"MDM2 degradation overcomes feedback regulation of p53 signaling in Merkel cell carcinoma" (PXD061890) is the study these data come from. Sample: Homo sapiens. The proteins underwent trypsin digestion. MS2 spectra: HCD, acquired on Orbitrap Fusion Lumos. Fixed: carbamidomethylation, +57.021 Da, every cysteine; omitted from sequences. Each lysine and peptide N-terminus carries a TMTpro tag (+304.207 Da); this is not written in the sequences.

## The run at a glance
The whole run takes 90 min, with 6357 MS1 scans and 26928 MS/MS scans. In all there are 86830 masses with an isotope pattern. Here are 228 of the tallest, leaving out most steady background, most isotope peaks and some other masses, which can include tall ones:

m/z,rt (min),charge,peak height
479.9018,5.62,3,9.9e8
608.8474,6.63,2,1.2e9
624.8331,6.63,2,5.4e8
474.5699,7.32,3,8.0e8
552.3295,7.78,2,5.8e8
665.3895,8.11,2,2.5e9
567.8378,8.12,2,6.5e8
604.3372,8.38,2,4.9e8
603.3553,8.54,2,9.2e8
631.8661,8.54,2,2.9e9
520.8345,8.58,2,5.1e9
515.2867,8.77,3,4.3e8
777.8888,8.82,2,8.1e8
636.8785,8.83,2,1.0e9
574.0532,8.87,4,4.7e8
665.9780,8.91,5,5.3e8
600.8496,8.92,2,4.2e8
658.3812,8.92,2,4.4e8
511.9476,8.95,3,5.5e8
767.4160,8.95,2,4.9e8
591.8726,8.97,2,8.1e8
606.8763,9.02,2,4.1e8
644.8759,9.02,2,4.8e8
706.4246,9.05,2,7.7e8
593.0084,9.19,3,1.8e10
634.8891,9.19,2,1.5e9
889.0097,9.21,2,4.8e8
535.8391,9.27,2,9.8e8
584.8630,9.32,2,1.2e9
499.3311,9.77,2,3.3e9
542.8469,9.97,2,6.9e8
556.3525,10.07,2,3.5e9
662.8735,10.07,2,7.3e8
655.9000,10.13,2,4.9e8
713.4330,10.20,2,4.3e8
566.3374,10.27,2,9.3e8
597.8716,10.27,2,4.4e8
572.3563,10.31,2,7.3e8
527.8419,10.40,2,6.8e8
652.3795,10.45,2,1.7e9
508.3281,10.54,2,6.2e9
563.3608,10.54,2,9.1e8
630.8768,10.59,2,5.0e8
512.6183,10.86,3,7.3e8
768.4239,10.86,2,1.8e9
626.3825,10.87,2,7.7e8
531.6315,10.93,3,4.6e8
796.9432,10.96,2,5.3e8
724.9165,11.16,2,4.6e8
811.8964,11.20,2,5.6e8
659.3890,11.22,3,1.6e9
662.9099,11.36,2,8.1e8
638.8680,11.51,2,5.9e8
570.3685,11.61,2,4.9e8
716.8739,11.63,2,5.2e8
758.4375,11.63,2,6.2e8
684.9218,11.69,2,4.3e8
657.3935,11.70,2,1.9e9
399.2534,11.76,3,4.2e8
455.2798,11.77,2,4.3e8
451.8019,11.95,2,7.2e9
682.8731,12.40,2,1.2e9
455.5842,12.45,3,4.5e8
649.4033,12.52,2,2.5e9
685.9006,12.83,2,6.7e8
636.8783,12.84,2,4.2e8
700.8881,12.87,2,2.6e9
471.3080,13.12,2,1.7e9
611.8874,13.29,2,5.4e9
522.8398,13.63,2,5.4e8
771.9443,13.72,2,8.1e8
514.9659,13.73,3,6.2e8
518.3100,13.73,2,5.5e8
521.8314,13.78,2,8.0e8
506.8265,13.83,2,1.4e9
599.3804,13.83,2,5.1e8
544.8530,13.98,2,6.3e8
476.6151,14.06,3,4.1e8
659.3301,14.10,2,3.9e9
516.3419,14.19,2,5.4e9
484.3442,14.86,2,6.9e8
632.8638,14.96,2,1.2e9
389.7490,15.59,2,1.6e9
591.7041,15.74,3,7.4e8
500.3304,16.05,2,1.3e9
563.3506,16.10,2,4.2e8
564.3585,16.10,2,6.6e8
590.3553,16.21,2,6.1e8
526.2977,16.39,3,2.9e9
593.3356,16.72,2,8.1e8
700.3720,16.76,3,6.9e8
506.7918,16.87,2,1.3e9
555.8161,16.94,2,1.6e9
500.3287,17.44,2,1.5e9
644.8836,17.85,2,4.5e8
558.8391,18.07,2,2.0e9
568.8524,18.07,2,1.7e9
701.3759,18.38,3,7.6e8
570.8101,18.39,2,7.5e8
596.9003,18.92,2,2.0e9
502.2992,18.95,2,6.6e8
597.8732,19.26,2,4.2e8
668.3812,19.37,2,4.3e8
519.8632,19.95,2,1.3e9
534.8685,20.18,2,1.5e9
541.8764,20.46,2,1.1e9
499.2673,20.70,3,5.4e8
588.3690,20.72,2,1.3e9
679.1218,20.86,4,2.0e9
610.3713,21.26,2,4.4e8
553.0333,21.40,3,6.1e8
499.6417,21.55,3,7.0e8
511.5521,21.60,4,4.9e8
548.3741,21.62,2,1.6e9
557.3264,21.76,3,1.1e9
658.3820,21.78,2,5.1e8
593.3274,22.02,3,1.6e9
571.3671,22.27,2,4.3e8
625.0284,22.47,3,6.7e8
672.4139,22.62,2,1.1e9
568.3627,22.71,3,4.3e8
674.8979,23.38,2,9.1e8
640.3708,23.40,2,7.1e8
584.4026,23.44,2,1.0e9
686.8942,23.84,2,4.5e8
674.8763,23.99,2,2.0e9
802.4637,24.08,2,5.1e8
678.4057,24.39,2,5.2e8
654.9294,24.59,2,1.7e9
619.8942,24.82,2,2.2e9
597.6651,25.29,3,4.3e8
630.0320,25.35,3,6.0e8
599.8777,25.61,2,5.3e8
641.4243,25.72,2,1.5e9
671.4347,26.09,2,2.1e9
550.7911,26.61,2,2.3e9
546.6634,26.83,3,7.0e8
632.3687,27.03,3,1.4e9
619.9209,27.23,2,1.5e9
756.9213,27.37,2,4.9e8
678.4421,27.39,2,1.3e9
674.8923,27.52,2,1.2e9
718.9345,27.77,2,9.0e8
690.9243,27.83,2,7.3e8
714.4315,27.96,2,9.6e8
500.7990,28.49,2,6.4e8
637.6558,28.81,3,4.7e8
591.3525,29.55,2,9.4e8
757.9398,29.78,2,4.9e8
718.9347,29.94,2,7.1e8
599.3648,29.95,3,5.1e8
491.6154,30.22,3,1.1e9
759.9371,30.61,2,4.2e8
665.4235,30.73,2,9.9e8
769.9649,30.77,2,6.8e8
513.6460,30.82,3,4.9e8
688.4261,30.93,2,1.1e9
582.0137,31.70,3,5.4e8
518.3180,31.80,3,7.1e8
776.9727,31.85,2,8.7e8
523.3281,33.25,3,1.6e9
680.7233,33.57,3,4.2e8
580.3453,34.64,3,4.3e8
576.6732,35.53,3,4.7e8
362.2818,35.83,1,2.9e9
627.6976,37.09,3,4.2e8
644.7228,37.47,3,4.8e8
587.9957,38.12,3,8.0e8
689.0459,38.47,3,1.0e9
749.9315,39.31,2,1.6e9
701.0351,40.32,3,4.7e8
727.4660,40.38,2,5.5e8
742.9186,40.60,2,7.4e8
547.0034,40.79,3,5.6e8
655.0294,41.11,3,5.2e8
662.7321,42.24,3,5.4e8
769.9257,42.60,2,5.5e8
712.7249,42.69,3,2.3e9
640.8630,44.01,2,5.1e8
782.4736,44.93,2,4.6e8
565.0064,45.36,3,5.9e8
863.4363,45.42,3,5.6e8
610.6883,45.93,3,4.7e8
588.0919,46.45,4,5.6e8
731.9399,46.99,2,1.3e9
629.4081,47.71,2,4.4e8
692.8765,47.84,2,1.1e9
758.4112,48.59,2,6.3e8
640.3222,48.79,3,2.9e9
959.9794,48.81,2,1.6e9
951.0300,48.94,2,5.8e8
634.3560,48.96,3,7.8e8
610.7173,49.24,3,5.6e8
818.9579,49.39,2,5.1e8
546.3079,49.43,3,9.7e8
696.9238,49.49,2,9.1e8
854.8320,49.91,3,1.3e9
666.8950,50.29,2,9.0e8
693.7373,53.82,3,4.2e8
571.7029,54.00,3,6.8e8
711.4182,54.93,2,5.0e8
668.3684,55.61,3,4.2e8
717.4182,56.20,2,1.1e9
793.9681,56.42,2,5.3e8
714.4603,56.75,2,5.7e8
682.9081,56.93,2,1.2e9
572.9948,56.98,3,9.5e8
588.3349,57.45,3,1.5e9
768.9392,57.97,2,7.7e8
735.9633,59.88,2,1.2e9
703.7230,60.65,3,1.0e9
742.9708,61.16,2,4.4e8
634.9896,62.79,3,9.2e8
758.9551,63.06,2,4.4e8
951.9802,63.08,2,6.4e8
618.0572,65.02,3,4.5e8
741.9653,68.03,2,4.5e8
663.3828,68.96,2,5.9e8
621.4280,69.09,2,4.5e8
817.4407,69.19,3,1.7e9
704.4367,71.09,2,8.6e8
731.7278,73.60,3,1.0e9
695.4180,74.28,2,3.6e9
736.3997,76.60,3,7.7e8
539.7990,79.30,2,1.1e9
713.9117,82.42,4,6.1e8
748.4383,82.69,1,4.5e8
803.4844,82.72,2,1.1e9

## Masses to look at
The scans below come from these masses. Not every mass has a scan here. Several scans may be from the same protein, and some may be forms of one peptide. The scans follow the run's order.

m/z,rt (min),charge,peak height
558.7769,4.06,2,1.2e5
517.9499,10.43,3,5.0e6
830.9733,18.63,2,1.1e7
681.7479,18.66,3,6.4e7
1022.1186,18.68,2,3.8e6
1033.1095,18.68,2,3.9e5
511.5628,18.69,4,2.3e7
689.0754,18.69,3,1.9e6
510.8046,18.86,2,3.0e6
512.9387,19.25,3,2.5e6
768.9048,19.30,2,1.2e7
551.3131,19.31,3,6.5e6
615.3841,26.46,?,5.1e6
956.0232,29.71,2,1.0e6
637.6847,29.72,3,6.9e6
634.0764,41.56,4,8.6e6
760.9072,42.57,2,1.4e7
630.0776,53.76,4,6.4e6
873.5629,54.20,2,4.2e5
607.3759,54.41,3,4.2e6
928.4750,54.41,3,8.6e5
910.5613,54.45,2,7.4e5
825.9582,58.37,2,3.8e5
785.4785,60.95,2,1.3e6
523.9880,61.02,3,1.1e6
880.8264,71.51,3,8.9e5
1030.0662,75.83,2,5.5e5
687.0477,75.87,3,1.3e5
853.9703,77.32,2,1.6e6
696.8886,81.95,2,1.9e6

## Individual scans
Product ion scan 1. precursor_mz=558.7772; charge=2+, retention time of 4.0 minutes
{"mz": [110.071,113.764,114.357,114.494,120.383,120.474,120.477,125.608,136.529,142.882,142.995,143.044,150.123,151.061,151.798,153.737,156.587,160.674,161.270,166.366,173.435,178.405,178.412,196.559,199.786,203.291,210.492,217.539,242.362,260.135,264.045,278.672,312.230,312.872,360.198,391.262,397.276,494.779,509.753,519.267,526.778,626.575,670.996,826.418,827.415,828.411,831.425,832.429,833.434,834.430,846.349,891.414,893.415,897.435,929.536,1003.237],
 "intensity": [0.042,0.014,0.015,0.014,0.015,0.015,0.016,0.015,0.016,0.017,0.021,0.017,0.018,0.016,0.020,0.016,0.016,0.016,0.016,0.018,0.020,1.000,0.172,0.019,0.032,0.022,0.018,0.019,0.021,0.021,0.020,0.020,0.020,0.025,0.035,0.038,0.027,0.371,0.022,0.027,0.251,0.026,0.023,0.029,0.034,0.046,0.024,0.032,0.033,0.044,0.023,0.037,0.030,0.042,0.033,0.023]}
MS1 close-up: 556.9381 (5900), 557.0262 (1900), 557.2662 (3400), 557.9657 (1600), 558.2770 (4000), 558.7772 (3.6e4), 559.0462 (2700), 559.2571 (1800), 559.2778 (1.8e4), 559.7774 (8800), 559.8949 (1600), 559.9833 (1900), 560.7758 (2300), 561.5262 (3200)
Proposed peptide: unknown

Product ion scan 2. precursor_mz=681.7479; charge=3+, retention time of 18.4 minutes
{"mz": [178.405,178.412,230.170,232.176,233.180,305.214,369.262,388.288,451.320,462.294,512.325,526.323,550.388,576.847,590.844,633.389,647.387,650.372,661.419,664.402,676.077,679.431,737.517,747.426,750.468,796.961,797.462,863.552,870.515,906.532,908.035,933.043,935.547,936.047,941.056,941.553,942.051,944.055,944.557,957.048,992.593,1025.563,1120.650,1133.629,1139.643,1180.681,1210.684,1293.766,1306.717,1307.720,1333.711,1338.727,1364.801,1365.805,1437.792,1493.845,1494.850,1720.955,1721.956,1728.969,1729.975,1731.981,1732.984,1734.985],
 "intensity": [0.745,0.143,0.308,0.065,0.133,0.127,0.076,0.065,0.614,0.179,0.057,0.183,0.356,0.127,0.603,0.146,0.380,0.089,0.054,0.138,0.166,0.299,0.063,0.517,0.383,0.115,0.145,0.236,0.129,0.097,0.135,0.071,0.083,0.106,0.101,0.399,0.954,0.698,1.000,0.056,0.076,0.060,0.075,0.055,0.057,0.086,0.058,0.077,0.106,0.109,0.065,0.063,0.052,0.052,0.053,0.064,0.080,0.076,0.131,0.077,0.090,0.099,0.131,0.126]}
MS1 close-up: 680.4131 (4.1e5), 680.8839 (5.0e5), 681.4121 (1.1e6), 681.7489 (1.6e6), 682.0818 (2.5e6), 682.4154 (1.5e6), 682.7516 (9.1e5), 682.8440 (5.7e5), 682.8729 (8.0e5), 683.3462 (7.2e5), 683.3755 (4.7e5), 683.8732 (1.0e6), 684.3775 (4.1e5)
Proposed peptide: KGEQELAEVK
Posterior probability: 0.99
Not ruled out: none in contention
Assigned peaks: 451.320 y(1) +K, 550.388 y(2) +V, 679.431 y(3) +E, 750.468 y(4) +A, 863.552 y(5) +L, 992.593 y(6) +E, 1120.650 y(7) +Q, 1306.717 y(9) +GE, 737.517 b(1) +K, 369.262 b(1)++, 462.294 b(3)++ +GE, 526.323 b(4)++ +Q, 1180.681 b(5) +E, 590.844 b(5)++, 1293.766 b(6) +L, 647.387 b(6)++, 1364.801 b(7) +A, 1493.845 b(8) +E, 747.426 b(8)++, 796.961 b(9)++ +V, 661.419 y(3)-H2O, 676.077 precursor-NH3+++, 305.214 whole tag, 797.462 b(9)++ isotope, 1307.720 y(9) isotope, 1365.805 b(7) isotope, 1494.850 b(8) isotope

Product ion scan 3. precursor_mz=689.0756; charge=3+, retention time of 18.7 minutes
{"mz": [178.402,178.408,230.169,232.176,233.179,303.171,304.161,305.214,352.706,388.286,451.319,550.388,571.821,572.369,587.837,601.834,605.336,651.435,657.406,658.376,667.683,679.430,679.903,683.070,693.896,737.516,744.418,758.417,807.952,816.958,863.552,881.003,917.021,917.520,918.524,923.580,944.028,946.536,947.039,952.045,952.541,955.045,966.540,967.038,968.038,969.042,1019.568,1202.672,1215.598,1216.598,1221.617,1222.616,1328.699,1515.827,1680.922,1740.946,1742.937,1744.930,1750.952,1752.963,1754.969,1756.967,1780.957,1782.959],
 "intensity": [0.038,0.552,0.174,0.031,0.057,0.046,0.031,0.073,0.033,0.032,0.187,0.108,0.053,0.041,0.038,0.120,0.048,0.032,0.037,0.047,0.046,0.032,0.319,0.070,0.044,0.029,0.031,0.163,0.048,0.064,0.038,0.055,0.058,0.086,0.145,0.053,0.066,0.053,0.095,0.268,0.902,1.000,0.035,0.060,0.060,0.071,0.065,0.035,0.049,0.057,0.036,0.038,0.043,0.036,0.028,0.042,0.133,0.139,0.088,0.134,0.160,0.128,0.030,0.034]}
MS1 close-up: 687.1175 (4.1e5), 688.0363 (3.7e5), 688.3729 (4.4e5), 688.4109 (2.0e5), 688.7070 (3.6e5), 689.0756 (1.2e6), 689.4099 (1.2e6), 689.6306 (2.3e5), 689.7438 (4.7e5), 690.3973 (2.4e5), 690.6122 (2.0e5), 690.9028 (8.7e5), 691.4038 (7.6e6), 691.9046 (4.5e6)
Against scan 2, this peptide measures about 21.98 Da heavier. The peaks in common include that scan's b(1), y(1), y(2), y(3) and y(5). Moved by the same mass, divided by the ion's charge: that scan's b(5) to 1202.672, b(5)++ to 601.834, b(6)++ to 658.376, b(8) to 1515.827, b(8)++ to 758.417.
Proposed peptide: KGEQELAEVK with a sodium ion in place of a proton (+21.982 Da) (unlocalised)
Posterior probability: 0.90
Not ruled out: none in contention
Assigned peaks: 451.319 y(1) +K, 550.388 y(2) +V, 679.430 y(3) +E, 863.552 y(5) +LA, 571.821 y(7)++ +QE[Cation:Na], 1328.699 y(9) +GE, 737.516 b(1) +K, 923.580 b(3) +GE, 1202.672 b(5) +QE[Cation:Na], 601.834 b(5)++, 658.376 b(6)++ +L, 693.896 b(7)++ +A, 1515.827 b(8) +E, 758.417 b(8)++, 807.952 b(9)++ +V, 683.070 precursor-H2O+++, 305.214 whole tag

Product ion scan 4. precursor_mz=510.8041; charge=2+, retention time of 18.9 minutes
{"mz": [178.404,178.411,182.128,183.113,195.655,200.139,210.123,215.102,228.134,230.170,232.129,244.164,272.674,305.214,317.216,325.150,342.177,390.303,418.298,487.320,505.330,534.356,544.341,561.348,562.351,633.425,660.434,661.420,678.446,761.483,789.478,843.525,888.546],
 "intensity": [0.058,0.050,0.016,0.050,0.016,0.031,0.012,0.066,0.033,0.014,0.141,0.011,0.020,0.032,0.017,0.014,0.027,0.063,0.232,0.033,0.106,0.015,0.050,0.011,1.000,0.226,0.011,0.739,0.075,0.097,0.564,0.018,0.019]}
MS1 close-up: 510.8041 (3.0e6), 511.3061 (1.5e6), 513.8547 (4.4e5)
Proposed peptide: ISGVQVN
Posterior probability: 0.99
Not ruled out: none in contention
Assigned peaks: 232.129 y(2) +VN, 418.298 b(1) +I, 505.330 b(2) +S, 562.351 b(3) +G, 661.420 b(4) +V, 789.478 b(5) +Q, 888.546 b(6) +V, 215.102 y(2)-NH3, 342.177 y(3)-H2O, 487.320 b(2)-H2O, 544.341 b(3)-H2O, 390.303 a(1), 534.356 a(3), 633.425 a(4), 761.483 a(5), 200.139 internal-VQ-CO, 228.134 internal-VQ, 305.214 whole tag

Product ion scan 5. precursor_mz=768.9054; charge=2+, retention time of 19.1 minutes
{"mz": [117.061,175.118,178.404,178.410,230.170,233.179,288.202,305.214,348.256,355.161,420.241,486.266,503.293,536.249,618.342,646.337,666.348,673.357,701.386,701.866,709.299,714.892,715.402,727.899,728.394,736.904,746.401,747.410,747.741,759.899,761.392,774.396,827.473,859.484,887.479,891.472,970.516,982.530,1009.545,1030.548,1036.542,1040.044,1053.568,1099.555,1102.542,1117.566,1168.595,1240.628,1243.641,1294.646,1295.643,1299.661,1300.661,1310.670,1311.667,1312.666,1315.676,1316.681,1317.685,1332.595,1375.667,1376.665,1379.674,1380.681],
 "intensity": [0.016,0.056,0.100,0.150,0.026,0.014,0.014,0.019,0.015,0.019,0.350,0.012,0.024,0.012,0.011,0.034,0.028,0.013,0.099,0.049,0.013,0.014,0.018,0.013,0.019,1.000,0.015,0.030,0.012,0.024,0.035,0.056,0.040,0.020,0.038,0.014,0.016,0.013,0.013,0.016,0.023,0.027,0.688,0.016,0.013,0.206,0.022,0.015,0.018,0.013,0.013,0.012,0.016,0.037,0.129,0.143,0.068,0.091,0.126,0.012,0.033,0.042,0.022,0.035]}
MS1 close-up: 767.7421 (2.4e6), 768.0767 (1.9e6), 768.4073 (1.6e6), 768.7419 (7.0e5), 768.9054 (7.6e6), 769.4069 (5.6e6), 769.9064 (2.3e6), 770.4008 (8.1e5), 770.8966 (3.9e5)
Proposed peptide: DPEQLM[Oxidation]NTLR
Posterior probability: 0.99
Not ruled out: none in contention
Assigned peaks: 175.118 y(1) +R, 288.202 y(2) +L, 503.293 y(4) +NT, 891.472 y(7) +QLM[Oxidation], 1117.566 y(9) +PE, 420.241 b(1) +D, 646.337 b(3) +PE, 774.396 b(4) +Q, 887.479 b(5) +L, 486.266 y(4)-NH3, 827.473 y(7)-CH4SO, 1053.568 y(9)-CH4SO, 1099.555 y(9)-H2O, 970.516 b(6)-CH4SO, 618.342 a(3), 746.401 a(4), 859.484 a(5), 736.904 precursor-CH4SO++, 759.899 precursor-H2O++, 355.161 internal-PEQ, 305.214 whole tag

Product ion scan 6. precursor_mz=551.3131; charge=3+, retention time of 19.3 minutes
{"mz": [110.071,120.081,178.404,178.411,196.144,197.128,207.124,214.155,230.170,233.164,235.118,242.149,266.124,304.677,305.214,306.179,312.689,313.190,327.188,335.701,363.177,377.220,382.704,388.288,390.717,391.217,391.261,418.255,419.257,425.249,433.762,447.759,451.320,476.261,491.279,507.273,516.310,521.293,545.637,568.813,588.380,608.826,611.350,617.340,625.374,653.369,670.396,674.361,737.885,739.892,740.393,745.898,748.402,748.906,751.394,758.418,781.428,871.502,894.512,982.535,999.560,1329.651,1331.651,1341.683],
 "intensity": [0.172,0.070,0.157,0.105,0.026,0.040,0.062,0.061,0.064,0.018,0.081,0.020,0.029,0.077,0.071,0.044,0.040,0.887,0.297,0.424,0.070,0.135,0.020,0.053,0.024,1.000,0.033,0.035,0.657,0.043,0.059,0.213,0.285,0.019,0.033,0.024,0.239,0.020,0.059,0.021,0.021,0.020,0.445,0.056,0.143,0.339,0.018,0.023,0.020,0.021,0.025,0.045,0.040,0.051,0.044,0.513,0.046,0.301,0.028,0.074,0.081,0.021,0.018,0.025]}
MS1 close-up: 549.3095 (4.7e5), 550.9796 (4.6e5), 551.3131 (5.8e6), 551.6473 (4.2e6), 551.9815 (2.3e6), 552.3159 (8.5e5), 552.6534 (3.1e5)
Proposed peptide: NPHQLFCK
Posterior probability: 0.99
Not ruled out: none in contention
Assigned peaks: 451.320 y(1) +K, 611.350 y(2) +C, 306.179 y(2)++, 758.418 y(3) +F, 871.502 y(4) +L, 999.560 y(5) +Q, 568.813 y(6)++ +H, 617.340 y(7)++ +P, 419.257 b(1) +N, 516.310 b(2) +P, 653.369 b(3) +H, 327.188 b(3)++, 781.428 b(4) +Q, 391.217 b(4)++, 894.512 b(5) +L, 447.759 b(5)++, 521.293 b(6)++ +F, 982.535 y(5)-NH3, 608.826 y(7)-NH3++, 382.704 b(4)-NH3++, 391.261 a(1), 625.374 a(3), 545.637 precursor-NH3+++, 207.124 internal-PH-CO, 214.155 internal-QL-CO, 235.118 internal-PH, 242.149 internal-QL, 266.124 internal-HQ, 363.177 internal-PHQ, 476.261 internal-PHQL, 110.071 Imm-H, 120.081 Imm-F, 305.214 whole tag

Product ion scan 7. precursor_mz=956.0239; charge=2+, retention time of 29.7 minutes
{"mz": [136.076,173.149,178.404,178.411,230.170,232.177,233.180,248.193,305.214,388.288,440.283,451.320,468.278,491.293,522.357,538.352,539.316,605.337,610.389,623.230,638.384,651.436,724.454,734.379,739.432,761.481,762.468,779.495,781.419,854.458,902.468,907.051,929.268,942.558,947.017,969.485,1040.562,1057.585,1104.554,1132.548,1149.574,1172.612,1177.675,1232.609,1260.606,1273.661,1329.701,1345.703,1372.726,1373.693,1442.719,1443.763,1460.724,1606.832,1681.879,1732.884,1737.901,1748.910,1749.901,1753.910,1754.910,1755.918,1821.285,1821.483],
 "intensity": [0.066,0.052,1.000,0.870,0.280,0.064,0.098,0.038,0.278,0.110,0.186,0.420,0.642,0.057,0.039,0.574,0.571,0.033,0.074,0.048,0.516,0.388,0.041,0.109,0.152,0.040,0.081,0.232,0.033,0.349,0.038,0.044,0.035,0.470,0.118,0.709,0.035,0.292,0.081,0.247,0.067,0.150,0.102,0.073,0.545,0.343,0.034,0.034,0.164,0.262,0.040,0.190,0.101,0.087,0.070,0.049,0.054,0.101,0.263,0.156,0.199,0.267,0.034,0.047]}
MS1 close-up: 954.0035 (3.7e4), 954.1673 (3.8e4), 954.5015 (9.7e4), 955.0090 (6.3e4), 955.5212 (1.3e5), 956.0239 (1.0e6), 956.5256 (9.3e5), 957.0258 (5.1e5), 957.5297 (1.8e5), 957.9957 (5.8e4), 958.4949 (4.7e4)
Proposed peptide: YAVTDDYQLSK
Posterior probability: 0.99
Not ruled out: none in contention
Assigned peaks: 451.320 y(1) +K, 538.352 y(2) +S, 651.436 y(3) +L, 779.495 y(4) +Q, 942.558 y(5) +Y, 1057.585 y(6) +D, 1172.612 y(7) +D, 1273.661 y(8) +T, 1372.726 y(9) +V, 1443.763 y(10) +A, 468.278 b(1) +Y, 539.316 b(2) +A, 638.384 b(3) +V, 739.432 b(4) +T, 854.458 b(5) +D, 969.485 b(6) +D, 1132.548 b(7) +Y, 1260.606 b(8) +Q, 1373.693 b(9) +L, 1460.724 b(10) +S, 761.481 y(4)-H2O, 762.468 y(4)-NH3, 1040.562 y(6)-NH3, 1442.719 b(10)-H2O, 440.283 a(1), 610.389 a(3), 1104.554 a(7), 1232.609 a(8), 1345.703 a(9), 947.017 precursor-H2O++, 136.076 Imm-Y, 305.214 whole tag

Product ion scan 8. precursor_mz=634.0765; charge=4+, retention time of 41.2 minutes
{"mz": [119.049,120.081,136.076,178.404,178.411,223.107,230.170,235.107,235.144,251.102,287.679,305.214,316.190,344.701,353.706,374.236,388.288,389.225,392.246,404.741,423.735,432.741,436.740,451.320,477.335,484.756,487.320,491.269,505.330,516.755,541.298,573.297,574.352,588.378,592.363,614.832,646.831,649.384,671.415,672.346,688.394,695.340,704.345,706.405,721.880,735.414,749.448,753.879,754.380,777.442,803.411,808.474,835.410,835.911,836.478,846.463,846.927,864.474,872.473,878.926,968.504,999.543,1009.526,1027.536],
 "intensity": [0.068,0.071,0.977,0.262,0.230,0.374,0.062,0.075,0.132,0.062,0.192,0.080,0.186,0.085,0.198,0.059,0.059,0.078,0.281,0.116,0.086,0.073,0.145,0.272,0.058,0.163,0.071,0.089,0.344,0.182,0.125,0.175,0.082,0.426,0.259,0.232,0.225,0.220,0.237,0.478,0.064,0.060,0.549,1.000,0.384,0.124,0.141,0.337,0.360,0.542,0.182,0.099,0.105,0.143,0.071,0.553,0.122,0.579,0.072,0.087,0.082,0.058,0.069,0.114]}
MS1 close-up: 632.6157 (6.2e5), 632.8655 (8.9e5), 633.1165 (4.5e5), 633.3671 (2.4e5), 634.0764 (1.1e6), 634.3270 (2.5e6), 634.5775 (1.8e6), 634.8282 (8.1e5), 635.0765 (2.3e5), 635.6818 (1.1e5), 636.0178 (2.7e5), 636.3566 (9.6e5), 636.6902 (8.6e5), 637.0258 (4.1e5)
Proposed peptide: SLSGGASYVDFLCHM[Oxidation]HK
Posterior probability: 0.99
Not ruled out: none in contention
Assigned peaks: 451.320 y(1) +K, 588.378 y(2) +H, 735.414 y(3) +M[Oxidation], 872.473 y(4) +H, 436.740 y(4)++, 516.755 y(5)++ +C, 573.297 y(6)++ +L, 646.831 y(7)++ +F, 704.345 y(8)++ +D, 753.879 y(9)++ +V, 835.410 y(10)++ +Y, 878.926 y(11)++ +S, 392.246 b(1) +S, 505.330 b(2) +L, 592.363 b(3) +S, 649.384 b(4) +G, 706.405 b(5) +G, 777.442 b(6) +A, 864.474 b(7) +S, 1027.536 b(8) +Y, 671.415 y(3)-CH4SO, 808.474 y(4)-CH4SO, 404.741 y(4)-CH4SO++, 968.504 y(5)-CH4SO, 484.756 y(5)-CH4SO++, 541.298 y(6)-CH4SO++, 614.832 y(7)-CH4SO++, 672.346 y(8)-CH4SO++, 695.340 y(8)-H2O++, 721.880 y(9)-CH4SO++, 803.411 y(10)-CH4SO++, 846.927 y(11)-CH4SO++, 487.320 b(2)-H2O, 574.352 b(3)-H2O, 688.394 b(5)-H2O, 846.463 b(7)-H2O, 1009.526 b(8)-H2O, 477.335 a(2), 749.448 a(6), 836.478 a(7), 999.543 a(8), 223.107 internal-SY-CO, 251.102 internal-SY, 120.081 Imm-F, 136.076 Imm-Y, 305.214 whole tag, 754.380 y(9)++ isotope, 835.911 y(10)++ isotope

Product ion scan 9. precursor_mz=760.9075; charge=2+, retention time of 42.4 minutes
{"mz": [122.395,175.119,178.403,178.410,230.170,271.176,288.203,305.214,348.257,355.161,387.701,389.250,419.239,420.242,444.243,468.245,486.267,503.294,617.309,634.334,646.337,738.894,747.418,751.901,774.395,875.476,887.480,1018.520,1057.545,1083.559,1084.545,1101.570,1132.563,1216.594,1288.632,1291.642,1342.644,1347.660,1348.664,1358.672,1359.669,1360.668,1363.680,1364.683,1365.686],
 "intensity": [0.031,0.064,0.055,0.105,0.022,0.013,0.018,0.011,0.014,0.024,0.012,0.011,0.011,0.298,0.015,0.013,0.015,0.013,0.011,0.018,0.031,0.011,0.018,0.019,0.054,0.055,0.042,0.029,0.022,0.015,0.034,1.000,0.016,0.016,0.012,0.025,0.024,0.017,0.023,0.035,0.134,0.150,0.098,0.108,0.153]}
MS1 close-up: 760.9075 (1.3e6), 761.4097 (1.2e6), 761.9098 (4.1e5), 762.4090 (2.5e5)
Against scan 5, the neutral mass is about 16.00 Da lighter. Recurring here: that scan's b(1), b(3), b(4), b(5), y(1), y(2) and y(4). Shifted by that mass: that scan's y(7) to 875.476, y(9) to 1101.570.
Proposed peptide: DPEQLMNTLR
Posterior probability: 0.99
Not ruled out: none in contention
Assigned peaks: 175.119 y(1) +R, 288.203 y(2) +L, 389.250 y(3) +T, 503.294 y(4) +N, 634.334 y(5) +M, 747.418 y(6) +L, 875.476 y(7) +Q, 1101.570 y(9) +PE, 420.242 b(1) +D, 646.337 b(3) +PE, 774.395 b(4) +Q, 887.480 b(5) +L, 1018.520 b(6) +M, 1132.563 b(7) +N, 271.176 y(2)-NH3, 486.267 y(4)-NH3, 617.309 y(5)-NH3, 1083.559 y(9)-H2O, 1084.545 y(9)-NH3, 1216.594 b(8)-NH3, 751.901 precursor-H2O++, 355.161 internal-PEQ, 468.245 internal-PEQL, 305.214 whole tag

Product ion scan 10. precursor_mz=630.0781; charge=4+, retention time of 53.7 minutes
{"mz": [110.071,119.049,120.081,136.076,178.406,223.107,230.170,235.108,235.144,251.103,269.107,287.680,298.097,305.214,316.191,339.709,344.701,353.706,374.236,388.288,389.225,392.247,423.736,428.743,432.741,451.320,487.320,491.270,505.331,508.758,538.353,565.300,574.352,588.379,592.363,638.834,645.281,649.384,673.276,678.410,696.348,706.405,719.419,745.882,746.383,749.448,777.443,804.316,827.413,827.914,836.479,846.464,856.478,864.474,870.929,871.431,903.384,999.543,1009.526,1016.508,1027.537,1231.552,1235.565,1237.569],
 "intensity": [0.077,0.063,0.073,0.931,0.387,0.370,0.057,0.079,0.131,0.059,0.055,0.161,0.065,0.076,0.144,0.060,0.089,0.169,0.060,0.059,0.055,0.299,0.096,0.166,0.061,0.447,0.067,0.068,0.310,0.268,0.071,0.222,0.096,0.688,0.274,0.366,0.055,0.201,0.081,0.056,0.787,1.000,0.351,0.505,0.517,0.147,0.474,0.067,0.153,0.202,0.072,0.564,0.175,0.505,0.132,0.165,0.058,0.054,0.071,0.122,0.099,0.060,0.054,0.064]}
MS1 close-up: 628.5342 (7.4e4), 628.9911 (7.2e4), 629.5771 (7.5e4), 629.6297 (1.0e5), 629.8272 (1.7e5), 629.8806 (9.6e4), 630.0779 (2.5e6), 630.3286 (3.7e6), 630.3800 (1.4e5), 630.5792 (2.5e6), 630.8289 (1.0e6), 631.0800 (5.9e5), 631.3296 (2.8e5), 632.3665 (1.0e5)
Compared with scan 8, this peptide measures about 15.99 Da lighter. The peaks in common include that scan's b(3), b(4), b(5), b(6), b(7), b(8), y(1) and y(2). Shifted by that mass, divided by the ion's charge: scan 8's y(3) to 719.419, y(4) to 856.478, y(4)++ to 428.743, y(5)++ to 508.758, y(6)++ to 565.300.
Proposed peptide: SLSGGASYVDFLCHMHK
Posterior probability: 0.99
Not ruled out: none in contention
Assigned peaks: 451.320 y(1) +K, 588.379 y(2) +H, 719.419 y(3) +M, 856.478 y(4) +H, 428.743 y(4)++, 1016.508 y(5) +C, 508.758 y(5)++, 565.300 y(6)++ +L, 638.834 y(7)++ +F, 696.348 y(8)++ +D, 745.882 y(9)++ +V, 827.413 y(10)++ +Y, 870.929 y(11)++ +S, 392.247 b(1) +S, 505.331 b(2) +L, 592.363 b(3) +S, 649.384 b(4) +G, 706.405 b(5) +G, 777.443 b(6) +A, 864.474 b(7) +S, 1027.537 b(8) +Y, 487.320 b(2)-H2O, 574.352 b(3)-H2O, 846.464 b(7)-H2O, 1009.526 b(8)-H2O, 678.410 a(5), 749.448 a(6), 836.479 a(7), 999.543 a(8), 223.107 internal-SY-CO, 251.103 internal-SY, 269.107 internal-HM, 298.097 internal-CH, 110.071 Imm-H, 120.081 Imm-F, 136.076 Imm-Y, 305.214 whole tag, 746.383 y(9)++ isotope, 827.914 y(10)++ isotope, 871.431 y(11)++ isotope

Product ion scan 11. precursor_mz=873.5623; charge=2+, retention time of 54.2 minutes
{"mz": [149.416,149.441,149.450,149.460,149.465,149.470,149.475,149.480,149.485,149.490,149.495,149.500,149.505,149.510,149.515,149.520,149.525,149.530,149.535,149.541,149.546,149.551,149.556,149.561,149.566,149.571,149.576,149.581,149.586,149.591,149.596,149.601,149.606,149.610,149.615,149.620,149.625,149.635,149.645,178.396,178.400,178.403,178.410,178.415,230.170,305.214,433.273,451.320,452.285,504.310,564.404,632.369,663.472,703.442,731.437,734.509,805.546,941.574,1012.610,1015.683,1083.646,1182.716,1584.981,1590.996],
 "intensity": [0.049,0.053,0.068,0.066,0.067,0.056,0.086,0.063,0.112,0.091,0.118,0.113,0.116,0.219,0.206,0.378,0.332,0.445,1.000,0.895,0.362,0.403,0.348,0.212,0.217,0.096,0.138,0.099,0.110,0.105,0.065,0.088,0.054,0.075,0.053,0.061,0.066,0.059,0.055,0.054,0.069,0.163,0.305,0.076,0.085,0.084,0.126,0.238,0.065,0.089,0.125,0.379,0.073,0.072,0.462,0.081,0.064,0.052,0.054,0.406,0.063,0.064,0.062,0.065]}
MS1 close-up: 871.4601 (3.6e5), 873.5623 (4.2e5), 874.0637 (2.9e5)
Proposed peptide: QAQVPLAAVIK
Posterior probability: 0.99
Not ruled out: none in contention
Assigned peaks: 451.320 y(1) +K, 564.404 y(2) +I, 663.472 y(3) +V, 734.509 y(4) +A, 805.546 y(5) +A, 1015.683 y(7) +PL, 433.273 b(1) +Q, 504.310 b(2) +A, 632.369 b(3) +Q, 731.437 b(4) +V, 941.574 b(6) +PL, 1012.610 b(7) +A, 1083.646 b(8) +A, 1182.716 b(9) +V, 703.442 a(4), 452.285 internal-PLAAV, 305.214 whole tag

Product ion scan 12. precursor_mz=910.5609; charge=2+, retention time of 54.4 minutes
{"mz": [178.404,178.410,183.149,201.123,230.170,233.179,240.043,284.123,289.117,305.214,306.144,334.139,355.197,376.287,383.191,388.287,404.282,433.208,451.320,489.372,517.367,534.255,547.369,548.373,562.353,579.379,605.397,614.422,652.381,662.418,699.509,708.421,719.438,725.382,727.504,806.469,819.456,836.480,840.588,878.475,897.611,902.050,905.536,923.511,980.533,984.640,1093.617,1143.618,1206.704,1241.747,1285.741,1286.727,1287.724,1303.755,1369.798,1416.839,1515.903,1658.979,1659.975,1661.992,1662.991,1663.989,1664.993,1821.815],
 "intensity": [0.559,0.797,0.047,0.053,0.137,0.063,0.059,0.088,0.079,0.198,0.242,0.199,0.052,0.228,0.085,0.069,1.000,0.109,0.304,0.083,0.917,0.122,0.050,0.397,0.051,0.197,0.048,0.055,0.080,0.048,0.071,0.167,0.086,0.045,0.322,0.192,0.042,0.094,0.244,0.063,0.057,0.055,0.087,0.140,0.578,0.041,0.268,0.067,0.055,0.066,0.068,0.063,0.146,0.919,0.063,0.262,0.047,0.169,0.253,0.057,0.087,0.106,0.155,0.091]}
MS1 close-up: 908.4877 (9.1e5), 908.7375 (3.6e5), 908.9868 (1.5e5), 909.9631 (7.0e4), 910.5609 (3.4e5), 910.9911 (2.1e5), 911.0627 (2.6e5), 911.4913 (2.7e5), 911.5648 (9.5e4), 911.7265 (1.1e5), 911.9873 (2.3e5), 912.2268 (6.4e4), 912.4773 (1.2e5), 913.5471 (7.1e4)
Proposed peptide: VLPLIGSQEQK
Posterior probability: 0.99
Not ruled out: none in contention
Assigned peaks: 451.320 y(1) +K, 579.379 y(2) +Q, 708.421 y(3) +E, 836.480 y(4) +Q, 923.511 y(5) +S, 980.533 y(6) +G, 1093.617 y(7) +I, 1206.704 y(8) +L, 1303.755 y(9) +P, 652.381 y(9)++, 1416.839 y(10) +L, 404.282 b(1) +V, 517.367 b(2) +L, 614.422 b(3) +P, 727.504 b(4) +L, 840.588 b(5) +I, 897.611 b(6) +G, 984.640 b(7) +S, 1241.747 b(9) +QE, 1369.798 b(10) +Q, 562.353 y(2)-NH3, 819.456 y(4)-NH3, 1285.741 y(9)-H2O, 1286.727 y(9)-NH3, 376.287 a(1), 489.372 a(2), 699.509 a(4), 902.050 precursor-NH3++, 305.214 whole tag

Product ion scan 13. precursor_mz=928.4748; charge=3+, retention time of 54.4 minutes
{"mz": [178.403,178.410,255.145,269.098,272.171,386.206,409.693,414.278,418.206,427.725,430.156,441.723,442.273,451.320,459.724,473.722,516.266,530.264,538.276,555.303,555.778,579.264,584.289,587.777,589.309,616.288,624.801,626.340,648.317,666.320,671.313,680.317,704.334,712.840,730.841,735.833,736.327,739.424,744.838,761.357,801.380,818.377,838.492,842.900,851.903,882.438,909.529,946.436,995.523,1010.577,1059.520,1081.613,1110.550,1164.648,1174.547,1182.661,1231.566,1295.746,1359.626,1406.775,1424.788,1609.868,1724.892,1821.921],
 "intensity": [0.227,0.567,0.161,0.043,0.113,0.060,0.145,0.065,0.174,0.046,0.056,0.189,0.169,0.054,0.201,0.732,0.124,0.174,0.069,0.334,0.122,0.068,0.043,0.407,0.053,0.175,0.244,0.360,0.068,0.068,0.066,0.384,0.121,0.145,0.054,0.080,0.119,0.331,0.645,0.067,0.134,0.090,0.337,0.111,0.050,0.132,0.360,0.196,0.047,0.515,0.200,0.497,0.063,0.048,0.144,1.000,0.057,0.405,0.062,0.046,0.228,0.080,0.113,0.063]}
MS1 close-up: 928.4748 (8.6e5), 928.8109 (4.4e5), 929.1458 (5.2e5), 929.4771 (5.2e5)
Proposed peptide: HM[Oxidation]DGGQIDGQEITATAVLAPWPR
Posterior probability: 0.99
Not ruled out: none in contention
Assigned peaks: 272.171 y(2) +PR, 555.303 y(4) +PW, 626.340 y(5) +A, 739.424 y(6) +L, 838.492 y(7) +V, 909.529 y(8) +A, 1010.577 y(9) +T, 1081.613 y(10) +A, 1182.661 y(11) +T, 1295.746 y(12) +I, 1424.788 y(13) +E, 1609.868 y(15) +GQ, 1724.892 y(16) +D, 442.273 b(1) +H, 589.309 b(2) +M[Oxidation], 704.334 b(3) +D, 761.357 b(4) +G, 818.377 b(5) +G, 409.693 b(5)++, 946.436 b(6) +Q, 473.722 b(6)++, 1059.520 b(7) +I, 530.264 b(7)++, 1174.547 b(8) +D, 587.777 b(8)++, 1231.566 b(9) +G, 616.288 b(9)++, 1359.626 b(10) +Q, 680.317 b(10)++, 744.838 b(11)++ +E, 801.380 b(12)++ +I, 851.903 b(13)++ +T, 255.145 y(2)-NH3, 538.276 y(4)-NH3, 1164.648 y(11)-H2O, 1406.775 y(13)-H2O, 882.438 b(6)-CH4SO, 995.523 b(7)-CH4SO, 1110.550 b(8)-CH4SO, 579.264 b(8)-NH3++, 671.313 b(10)-H2O++, 735.833 b(11)-H2O++, 736.327 b(11)-NH3++, 842.900 b(13)-H2O++, 414.278 a(1), 430.156 internal-DGQE

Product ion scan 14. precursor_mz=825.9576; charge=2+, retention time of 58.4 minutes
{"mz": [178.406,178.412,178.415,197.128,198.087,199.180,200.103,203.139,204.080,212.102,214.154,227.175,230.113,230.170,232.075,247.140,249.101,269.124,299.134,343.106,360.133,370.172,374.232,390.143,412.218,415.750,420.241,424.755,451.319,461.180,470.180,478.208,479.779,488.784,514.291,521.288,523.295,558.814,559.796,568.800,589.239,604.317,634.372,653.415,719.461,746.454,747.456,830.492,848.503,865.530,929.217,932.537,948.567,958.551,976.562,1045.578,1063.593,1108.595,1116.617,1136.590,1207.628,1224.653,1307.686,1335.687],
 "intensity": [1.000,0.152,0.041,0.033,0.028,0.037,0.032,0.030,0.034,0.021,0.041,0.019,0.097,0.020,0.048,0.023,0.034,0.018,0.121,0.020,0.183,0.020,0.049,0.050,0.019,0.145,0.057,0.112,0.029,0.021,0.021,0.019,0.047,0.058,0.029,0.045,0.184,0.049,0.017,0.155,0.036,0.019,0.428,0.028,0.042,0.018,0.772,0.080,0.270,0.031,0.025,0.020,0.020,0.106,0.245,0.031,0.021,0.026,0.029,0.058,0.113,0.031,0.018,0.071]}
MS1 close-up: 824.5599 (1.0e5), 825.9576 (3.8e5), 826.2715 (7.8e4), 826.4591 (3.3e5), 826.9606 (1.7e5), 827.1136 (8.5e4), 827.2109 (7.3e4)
Proposed peptide: DTLITQCAQILA
Posterior probability: 0.99
Not ruled out: none in contention
Assigned peaks: 203.139 y(2) +LA, 420.241 b(1) +D, 521.288 b(2) +T, 634.372 b(3) +L, 747.456 b(4) +I, 848.503 b(5) +T, 976.562 b(6) +Q, 1136.590 b(7) +C, 1207.628 b(8) +A, 1335.687 b(9) +Q, 830.492 b(5)-H2O, 958.551 b(6)-H2O, 719.461 a(4), 948.567 a(6), 1108.595 a(7), 1307.686 a(9), 360.133 internal-QCA, 390.143 internal-TQC, 461.180 internal-TQCA

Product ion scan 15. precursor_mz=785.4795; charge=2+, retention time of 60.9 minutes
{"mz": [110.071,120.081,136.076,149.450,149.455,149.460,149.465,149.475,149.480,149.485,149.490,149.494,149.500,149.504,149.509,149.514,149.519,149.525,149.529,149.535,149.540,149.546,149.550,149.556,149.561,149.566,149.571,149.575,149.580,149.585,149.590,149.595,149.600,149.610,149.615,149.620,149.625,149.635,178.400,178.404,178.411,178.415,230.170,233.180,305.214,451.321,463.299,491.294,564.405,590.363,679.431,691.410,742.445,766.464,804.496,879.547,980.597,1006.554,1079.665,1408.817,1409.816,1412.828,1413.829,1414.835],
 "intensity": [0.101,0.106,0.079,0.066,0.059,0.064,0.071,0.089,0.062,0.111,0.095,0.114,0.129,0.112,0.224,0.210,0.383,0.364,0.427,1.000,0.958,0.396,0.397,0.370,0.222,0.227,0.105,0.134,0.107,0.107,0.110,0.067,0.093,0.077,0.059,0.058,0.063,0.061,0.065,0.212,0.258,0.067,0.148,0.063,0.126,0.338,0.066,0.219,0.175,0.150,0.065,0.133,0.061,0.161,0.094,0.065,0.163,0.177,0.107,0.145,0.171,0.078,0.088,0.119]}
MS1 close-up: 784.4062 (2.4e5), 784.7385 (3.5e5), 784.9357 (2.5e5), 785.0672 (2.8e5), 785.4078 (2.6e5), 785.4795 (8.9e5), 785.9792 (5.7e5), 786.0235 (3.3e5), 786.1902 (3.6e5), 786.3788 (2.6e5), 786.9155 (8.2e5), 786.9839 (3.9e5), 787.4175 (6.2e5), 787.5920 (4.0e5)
Proposed peptide: WVTISDLK
Posterior probability: 0.99
Not ruled out: none in contention
Assigned peaks: 451.321 y(1) +K, 564.405 y(2) +L, 679.431 y(3) +D, 766.464 y(4) +S, 879.547 y(5) +I, 980.597 y(6) +T, 1079.665 y(7) +V, 491.294 b(1) +W, 590.363 b(2) +V, 691.410 b(3) +T, 804.496 b(4) +I, 1006.554 b(6) +SD, 463.299 a(1), 305.214 whole tag

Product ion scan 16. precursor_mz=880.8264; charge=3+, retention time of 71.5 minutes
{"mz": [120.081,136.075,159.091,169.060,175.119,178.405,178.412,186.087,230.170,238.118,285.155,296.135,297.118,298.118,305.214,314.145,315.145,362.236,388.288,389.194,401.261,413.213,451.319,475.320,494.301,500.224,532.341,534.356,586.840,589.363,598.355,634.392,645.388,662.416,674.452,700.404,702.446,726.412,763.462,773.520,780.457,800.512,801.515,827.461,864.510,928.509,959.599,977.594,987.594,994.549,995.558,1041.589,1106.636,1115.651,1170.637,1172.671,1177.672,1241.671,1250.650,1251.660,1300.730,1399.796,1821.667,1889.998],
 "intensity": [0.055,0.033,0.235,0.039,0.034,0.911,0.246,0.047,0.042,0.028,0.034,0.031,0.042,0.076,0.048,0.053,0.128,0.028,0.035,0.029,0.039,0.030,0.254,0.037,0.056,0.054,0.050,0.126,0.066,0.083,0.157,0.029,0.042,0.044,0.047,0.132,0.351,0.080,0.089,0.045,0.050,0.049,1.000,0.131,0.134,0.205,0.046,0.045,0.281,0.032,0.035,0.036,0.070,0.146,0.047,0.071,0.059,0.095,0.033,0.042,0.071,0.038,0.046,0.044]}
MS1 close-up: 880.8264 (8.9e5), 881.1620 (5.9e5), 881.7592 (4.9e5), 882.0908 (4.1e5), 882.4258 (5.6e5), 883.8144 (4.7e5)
Proposed peptide: GLGGLVWQGQVAELTTQM[Oxidation]K
Posterior probability: 0.99
Not ruled out: none in contention
Assigned peaks: 451.319 y(1) +K, 598.355 y(2) +M[Oxidation], 726.412 y(3) +Q, 827.461 y(4) +T, 928.509 y(5) +T, 1041.589 y(6) +L, 1170.637 y(7) +E, 1241.671 y(8) +A, 362.236 b(1) +G, 475.320 b(2) +L, 532.341 b(3) +G, 589.363 b(4) +G, 702.446 b(5) +L, 801.515 b(6) +V, 987.594 b(7) +W, 1115.651 b(8) +Q, 1172.671 b(9) +G, 1300.730 b(10) +Q, 1399.796 b(11) +V, 534.356 y(2)-CH4SO, 662.416 y(3)-CH4SO, 763.462 y(4)-CH4SO, 864.510 y(5)-CH4SO, 977.594 y(6)-CH4SO, 1106.636 y(7)-CH4SO, 1177.672 y(8)-CH4SO, 674.452 a(5), 773.520 a(6), 959.599 a(7), 186.087 internal-QG, 285.155 internal-GQV, 314.145 internal-QGQ, 315.145 internal-WQ, 413.213 internal-QGQV, 500.224 internal-WQGQ, 159.091 Imm-W, 305.214 whole tag

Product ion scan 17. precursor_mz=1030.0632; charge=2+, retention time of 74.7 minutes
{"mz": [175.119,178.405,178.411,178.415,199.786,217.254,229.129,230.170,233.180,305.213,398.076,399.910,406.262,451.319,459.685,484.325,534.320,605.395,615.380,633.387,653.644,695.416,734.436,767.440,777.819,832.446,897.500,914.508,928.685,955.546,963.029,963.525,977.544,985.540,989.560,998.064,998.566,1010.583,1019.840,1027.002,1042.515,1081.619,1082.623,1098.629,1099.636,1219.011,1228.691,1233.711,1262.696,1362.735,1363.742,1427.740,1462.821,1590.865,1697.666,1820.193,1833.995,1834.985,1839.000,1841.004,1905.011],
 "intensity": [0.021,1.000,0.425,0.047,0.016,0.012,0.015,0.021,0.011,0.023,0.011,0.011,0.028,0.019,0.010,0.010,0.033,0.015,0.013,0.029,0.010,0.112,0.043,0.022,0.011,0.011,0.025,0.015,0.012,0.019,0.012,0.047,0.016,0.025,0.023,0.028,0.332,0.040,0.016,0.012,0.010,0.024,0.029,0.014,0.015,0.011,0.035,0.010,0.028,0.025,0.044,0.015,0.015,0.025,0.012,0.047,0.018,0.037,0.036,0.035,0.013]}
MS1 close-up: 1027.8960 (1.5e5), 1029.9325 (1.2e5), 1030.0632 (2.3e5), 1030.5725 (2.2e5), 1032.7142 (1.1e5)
Proposed peptide: TQVTYLAFPGEM[Oxidation]LLR
Posterior probability: 0.90
Not ruled out: none in contention
Assigned peaks: 175.119 y(1) +R, 406.262 b(1) +T, 534.320 b(2) +Q, 633.387 b(3) +V, 734.436 b(4) +T, 897.500 b(5) +Y, 1010.583 b(6) +L, 1081.619 b(7) +A, 1228.691 b(8) +F, 484.325 y(4)-CH4SO, 767.440 y(7)-CH4SO, 914.508 y(8)-CH4SO, 985.540 y(9)-CH4SO, 1098.629 y(10)-CH4SO, 1362.735 y(12)-CH4SO, 615.380 b(3)-H2O, 605.395 a(3), 998.064 precursor-CH4SO++, 305.213 whole tag, 1082.623 b(7) isotope, 1099.636 y(10)-CH4SO isotope

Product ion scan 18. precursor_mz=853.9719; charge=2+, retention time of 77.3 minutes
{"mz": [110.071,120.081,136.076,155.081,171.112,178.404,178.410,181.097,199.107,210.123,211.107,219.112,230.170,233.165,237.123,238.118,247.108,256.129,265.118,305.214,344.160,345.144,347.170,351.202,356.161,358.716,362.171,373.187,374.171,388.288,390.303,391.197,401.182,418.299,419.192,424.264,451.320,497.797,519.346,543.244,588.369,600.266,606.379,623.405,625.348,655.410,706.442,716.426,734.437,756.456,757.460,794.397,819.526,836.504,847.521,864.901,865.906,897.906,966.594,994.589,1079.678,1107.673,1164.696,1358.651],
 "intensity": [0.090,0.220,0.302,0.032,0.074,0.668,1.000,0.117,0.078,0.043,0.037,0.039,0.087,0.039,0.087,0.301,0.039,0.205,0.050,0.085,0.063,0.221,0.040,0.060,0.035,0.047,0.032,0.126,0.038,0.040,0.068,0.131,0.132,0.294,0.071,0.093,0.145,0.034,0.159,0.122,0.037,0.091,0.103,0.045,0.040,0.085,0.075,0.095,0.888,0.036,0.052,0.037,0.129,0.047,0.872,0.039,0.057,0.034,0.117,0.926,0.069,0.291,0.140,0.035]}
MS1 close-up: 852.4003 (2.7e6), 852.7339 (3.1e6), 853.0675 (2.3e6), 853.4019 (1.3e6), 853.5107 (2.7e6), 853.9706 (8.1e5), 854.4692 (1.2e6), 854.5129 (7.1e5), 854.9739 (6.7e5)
Proposed peptide: ITSQIFIGPTYY
Posterior probability: 0.99
Not ruled out: none in contention
Assigned peaks: 345.144 y(2) +YY, 543.244 y(4) +PT, 600.266 y(5) +G, 418.299 b(1) +I, 519.346 b(2) +T, 606.379 b(3) +S, 734.437 b(4) +Q, 847.521 b(5) +I, 994.589 b(6) +F, 1107.673 b(7) +I, 1164.696 b(8) +G, 588.369 b(3)-H2O, 716.426 b(4)-H2O, 390.303 a(1), 706.442 a(4), 819.526 a(5), 966.594 a(6), 1079.678 a(7), 155.081 internal-GP, 171.112 internal-IG, 181.097 internal-PT-H2O, 199.107 internal-PT, 237.123 internal-TY-CO, 238.118 internal-GPT-H2O, 247.108 internal-TY-H2O, 256.129 internal-GPT, 265.118 internal-TY, 344.160 internal-PTY-H2O, 362.171 internal-PTY, 419.192 internal-GPTY, 120.081 Imm-F, 136.076 Imm-Y, 305.214 whole tag

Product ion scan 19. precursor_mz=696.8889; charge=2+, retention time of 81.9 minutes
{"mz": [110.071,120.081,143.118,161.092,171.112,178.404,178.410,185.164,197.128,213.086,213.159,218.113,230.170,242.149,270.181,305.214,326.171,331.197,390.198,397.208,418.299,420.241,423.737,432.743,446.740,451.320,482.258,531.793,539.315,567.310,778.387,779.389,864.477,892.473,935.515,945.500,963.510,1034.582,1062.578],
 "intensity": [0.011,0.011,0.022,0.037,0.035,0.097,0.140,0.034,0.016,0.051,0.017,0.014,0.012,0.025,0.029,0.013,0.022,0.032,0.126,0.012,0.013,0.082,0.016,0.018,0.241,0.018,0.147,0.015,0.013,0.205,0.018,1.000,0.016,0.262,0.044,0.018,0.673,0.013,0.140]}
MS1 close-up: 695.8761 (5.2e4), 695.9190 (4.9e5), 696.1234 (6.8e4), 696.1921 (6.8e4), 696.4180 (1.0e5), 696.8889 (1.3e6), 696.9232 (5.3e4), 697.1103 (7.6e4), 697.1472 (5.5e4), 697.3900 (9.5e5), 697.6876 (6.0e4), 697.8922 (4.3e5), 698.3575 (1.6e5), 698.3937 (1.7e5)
Proposed peptide: DFPDLAVLGAA
Posterior probability: 0.99
Not ruled out: none in contention
Assigned peaks: 161.092 y(2) +AA, 218.113 y(3) +G, 331.197 y(4) +L, 420.241 b(1) +D, 567.310 b(2) +F, 779.389 b(4) +PD, 892.473 b(5) +L, 963.510 b(6) +A, 1062.578 b(7) +V, 945.500 b(6)-H2O, 539.315 a(2), 864.477 a(5), 935.515 a(6), 1034.582 a(7), 143.118 internal-AV-CO, 171.112 internal-AV, 185.164 internal-VL-CO, 213.086 internal-PD, 213.159 internal-VL, 242.149 internal-LGA, 270.181 internal-VLG, 326.171 internal-PDL, 397.208 internal-PDLA, 120.081 Imm-F, 305.214 whole tag

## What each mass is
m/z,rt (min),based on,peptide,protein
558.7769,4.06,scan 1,no label,-
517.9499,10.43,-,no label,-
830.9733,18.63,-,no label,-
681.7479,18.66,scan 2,KGEQELAEVK,SLC1A4
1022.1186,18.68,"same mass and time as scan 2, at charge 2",KGEQELAEVK,SLC1A4
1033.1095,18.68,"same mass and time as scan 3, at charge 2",KGEQELAEVK + a sodium ion in place of a proton (+21.982 Da) (site open),SLC1A4
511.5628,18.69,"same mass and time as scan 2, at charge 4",KGEQELAEVK,SLC1A4
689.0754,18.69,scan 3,KGEQELAEVK with a sodium ion in place of a proton (+21.982 Da) (unlocalised),SLC1A4
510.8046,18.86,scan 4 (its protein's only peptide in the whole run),ISGVQVN,CHD1 (or a close relative) (rests on one peptide)
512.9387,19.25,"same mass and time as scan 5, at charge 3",DPEQLM[Oxidation]NTLR,POLR2B
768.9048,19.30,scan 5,DPEQLM[Oxidation]NTLR,POLR2B
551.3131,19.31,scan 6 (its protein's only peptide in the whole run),NPHQLFCK,SURF2 (rests on one peptide)
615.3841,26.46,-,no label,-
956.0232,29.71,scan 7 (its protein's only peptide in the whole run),YAVTDDYQLSK,MAPKAPK3 (rests on one peptide)
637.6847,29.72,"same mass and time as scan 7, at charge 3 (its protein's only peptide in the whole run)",YAVTDDYQLSK,MAPKAPK3 (rests on one peptide)
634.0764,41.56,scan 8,SLSGGASYVDFLCHM[Oxidation]HK,SEC24C
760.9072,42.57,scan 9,DPEQLMNTLR,POLR2B
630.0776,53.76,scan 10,SLSGGASYVDFLCHMHK,SEC24C
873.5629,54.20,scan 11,QAQVPLAAVIK,SEC24C
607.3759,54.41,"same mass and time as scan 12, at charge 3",VLPLIGSQEQK,KIF1B
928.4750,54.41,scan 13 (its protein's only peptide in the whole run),HM[Oxidation]DGGQIDGQEITATAVLAPWPR,RNPS1 (rests on one peptide)
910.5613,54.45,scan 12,VLPLIGSQEQK,KIF1B
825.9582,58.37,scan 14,DTLITQCAQILA,SEC24C
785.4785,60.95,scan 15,WVTISDLK,KIF1B
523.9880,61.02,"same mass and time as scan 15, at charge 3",WVTISDLK,KIF1B
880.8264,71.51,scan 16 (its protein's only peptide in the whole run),GLGGLVWQGQVAELTTQM[Oxidation]K,RBFA (rests on one peptide)
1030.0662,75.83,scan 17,TQVTYLAFPGEM[Oxidation]LLR,SLC1A4
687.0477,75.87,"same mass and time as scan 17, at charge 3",TQVTYLAFPGEM[Oxidation]LLR,SLC1A4
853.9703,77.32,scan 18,ITSQIFIGPTYY,POLR2B
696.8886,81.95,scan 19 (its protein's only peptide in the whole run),DFPDLAVLGAA,GGA2 (rests on one peptide)

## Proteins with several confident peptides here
- Scans 2, 3 and 17: 2 peptides of Neutral amino acid transporter A (SLC1A4, P43007). These scans cover residues 70-84 and 484-493 of its 532 residues.
- Scans 5, 9 and 18: 2 peptides of DNA-directed RNA polymerase II subunit RPB2 (POLR2B, P30876). These scans cover residues 579-588 and 1037-1048 of its 1174 residues.
- Scans 8, 10, 11 and 14: 3 peptides of Protein transport protein Sec24C (SEC24C, P53992). These scans cover residues 390-400, 869-880 and 1071-1087 of its 1094 residues.
- Scans 12 and 15: 2 peptides of Isoform 3 of Kinesin-like protein KIF1B (KIF1B, O60333-3). These scans cover residues 729-736 and 857-867 of its 1153 residues.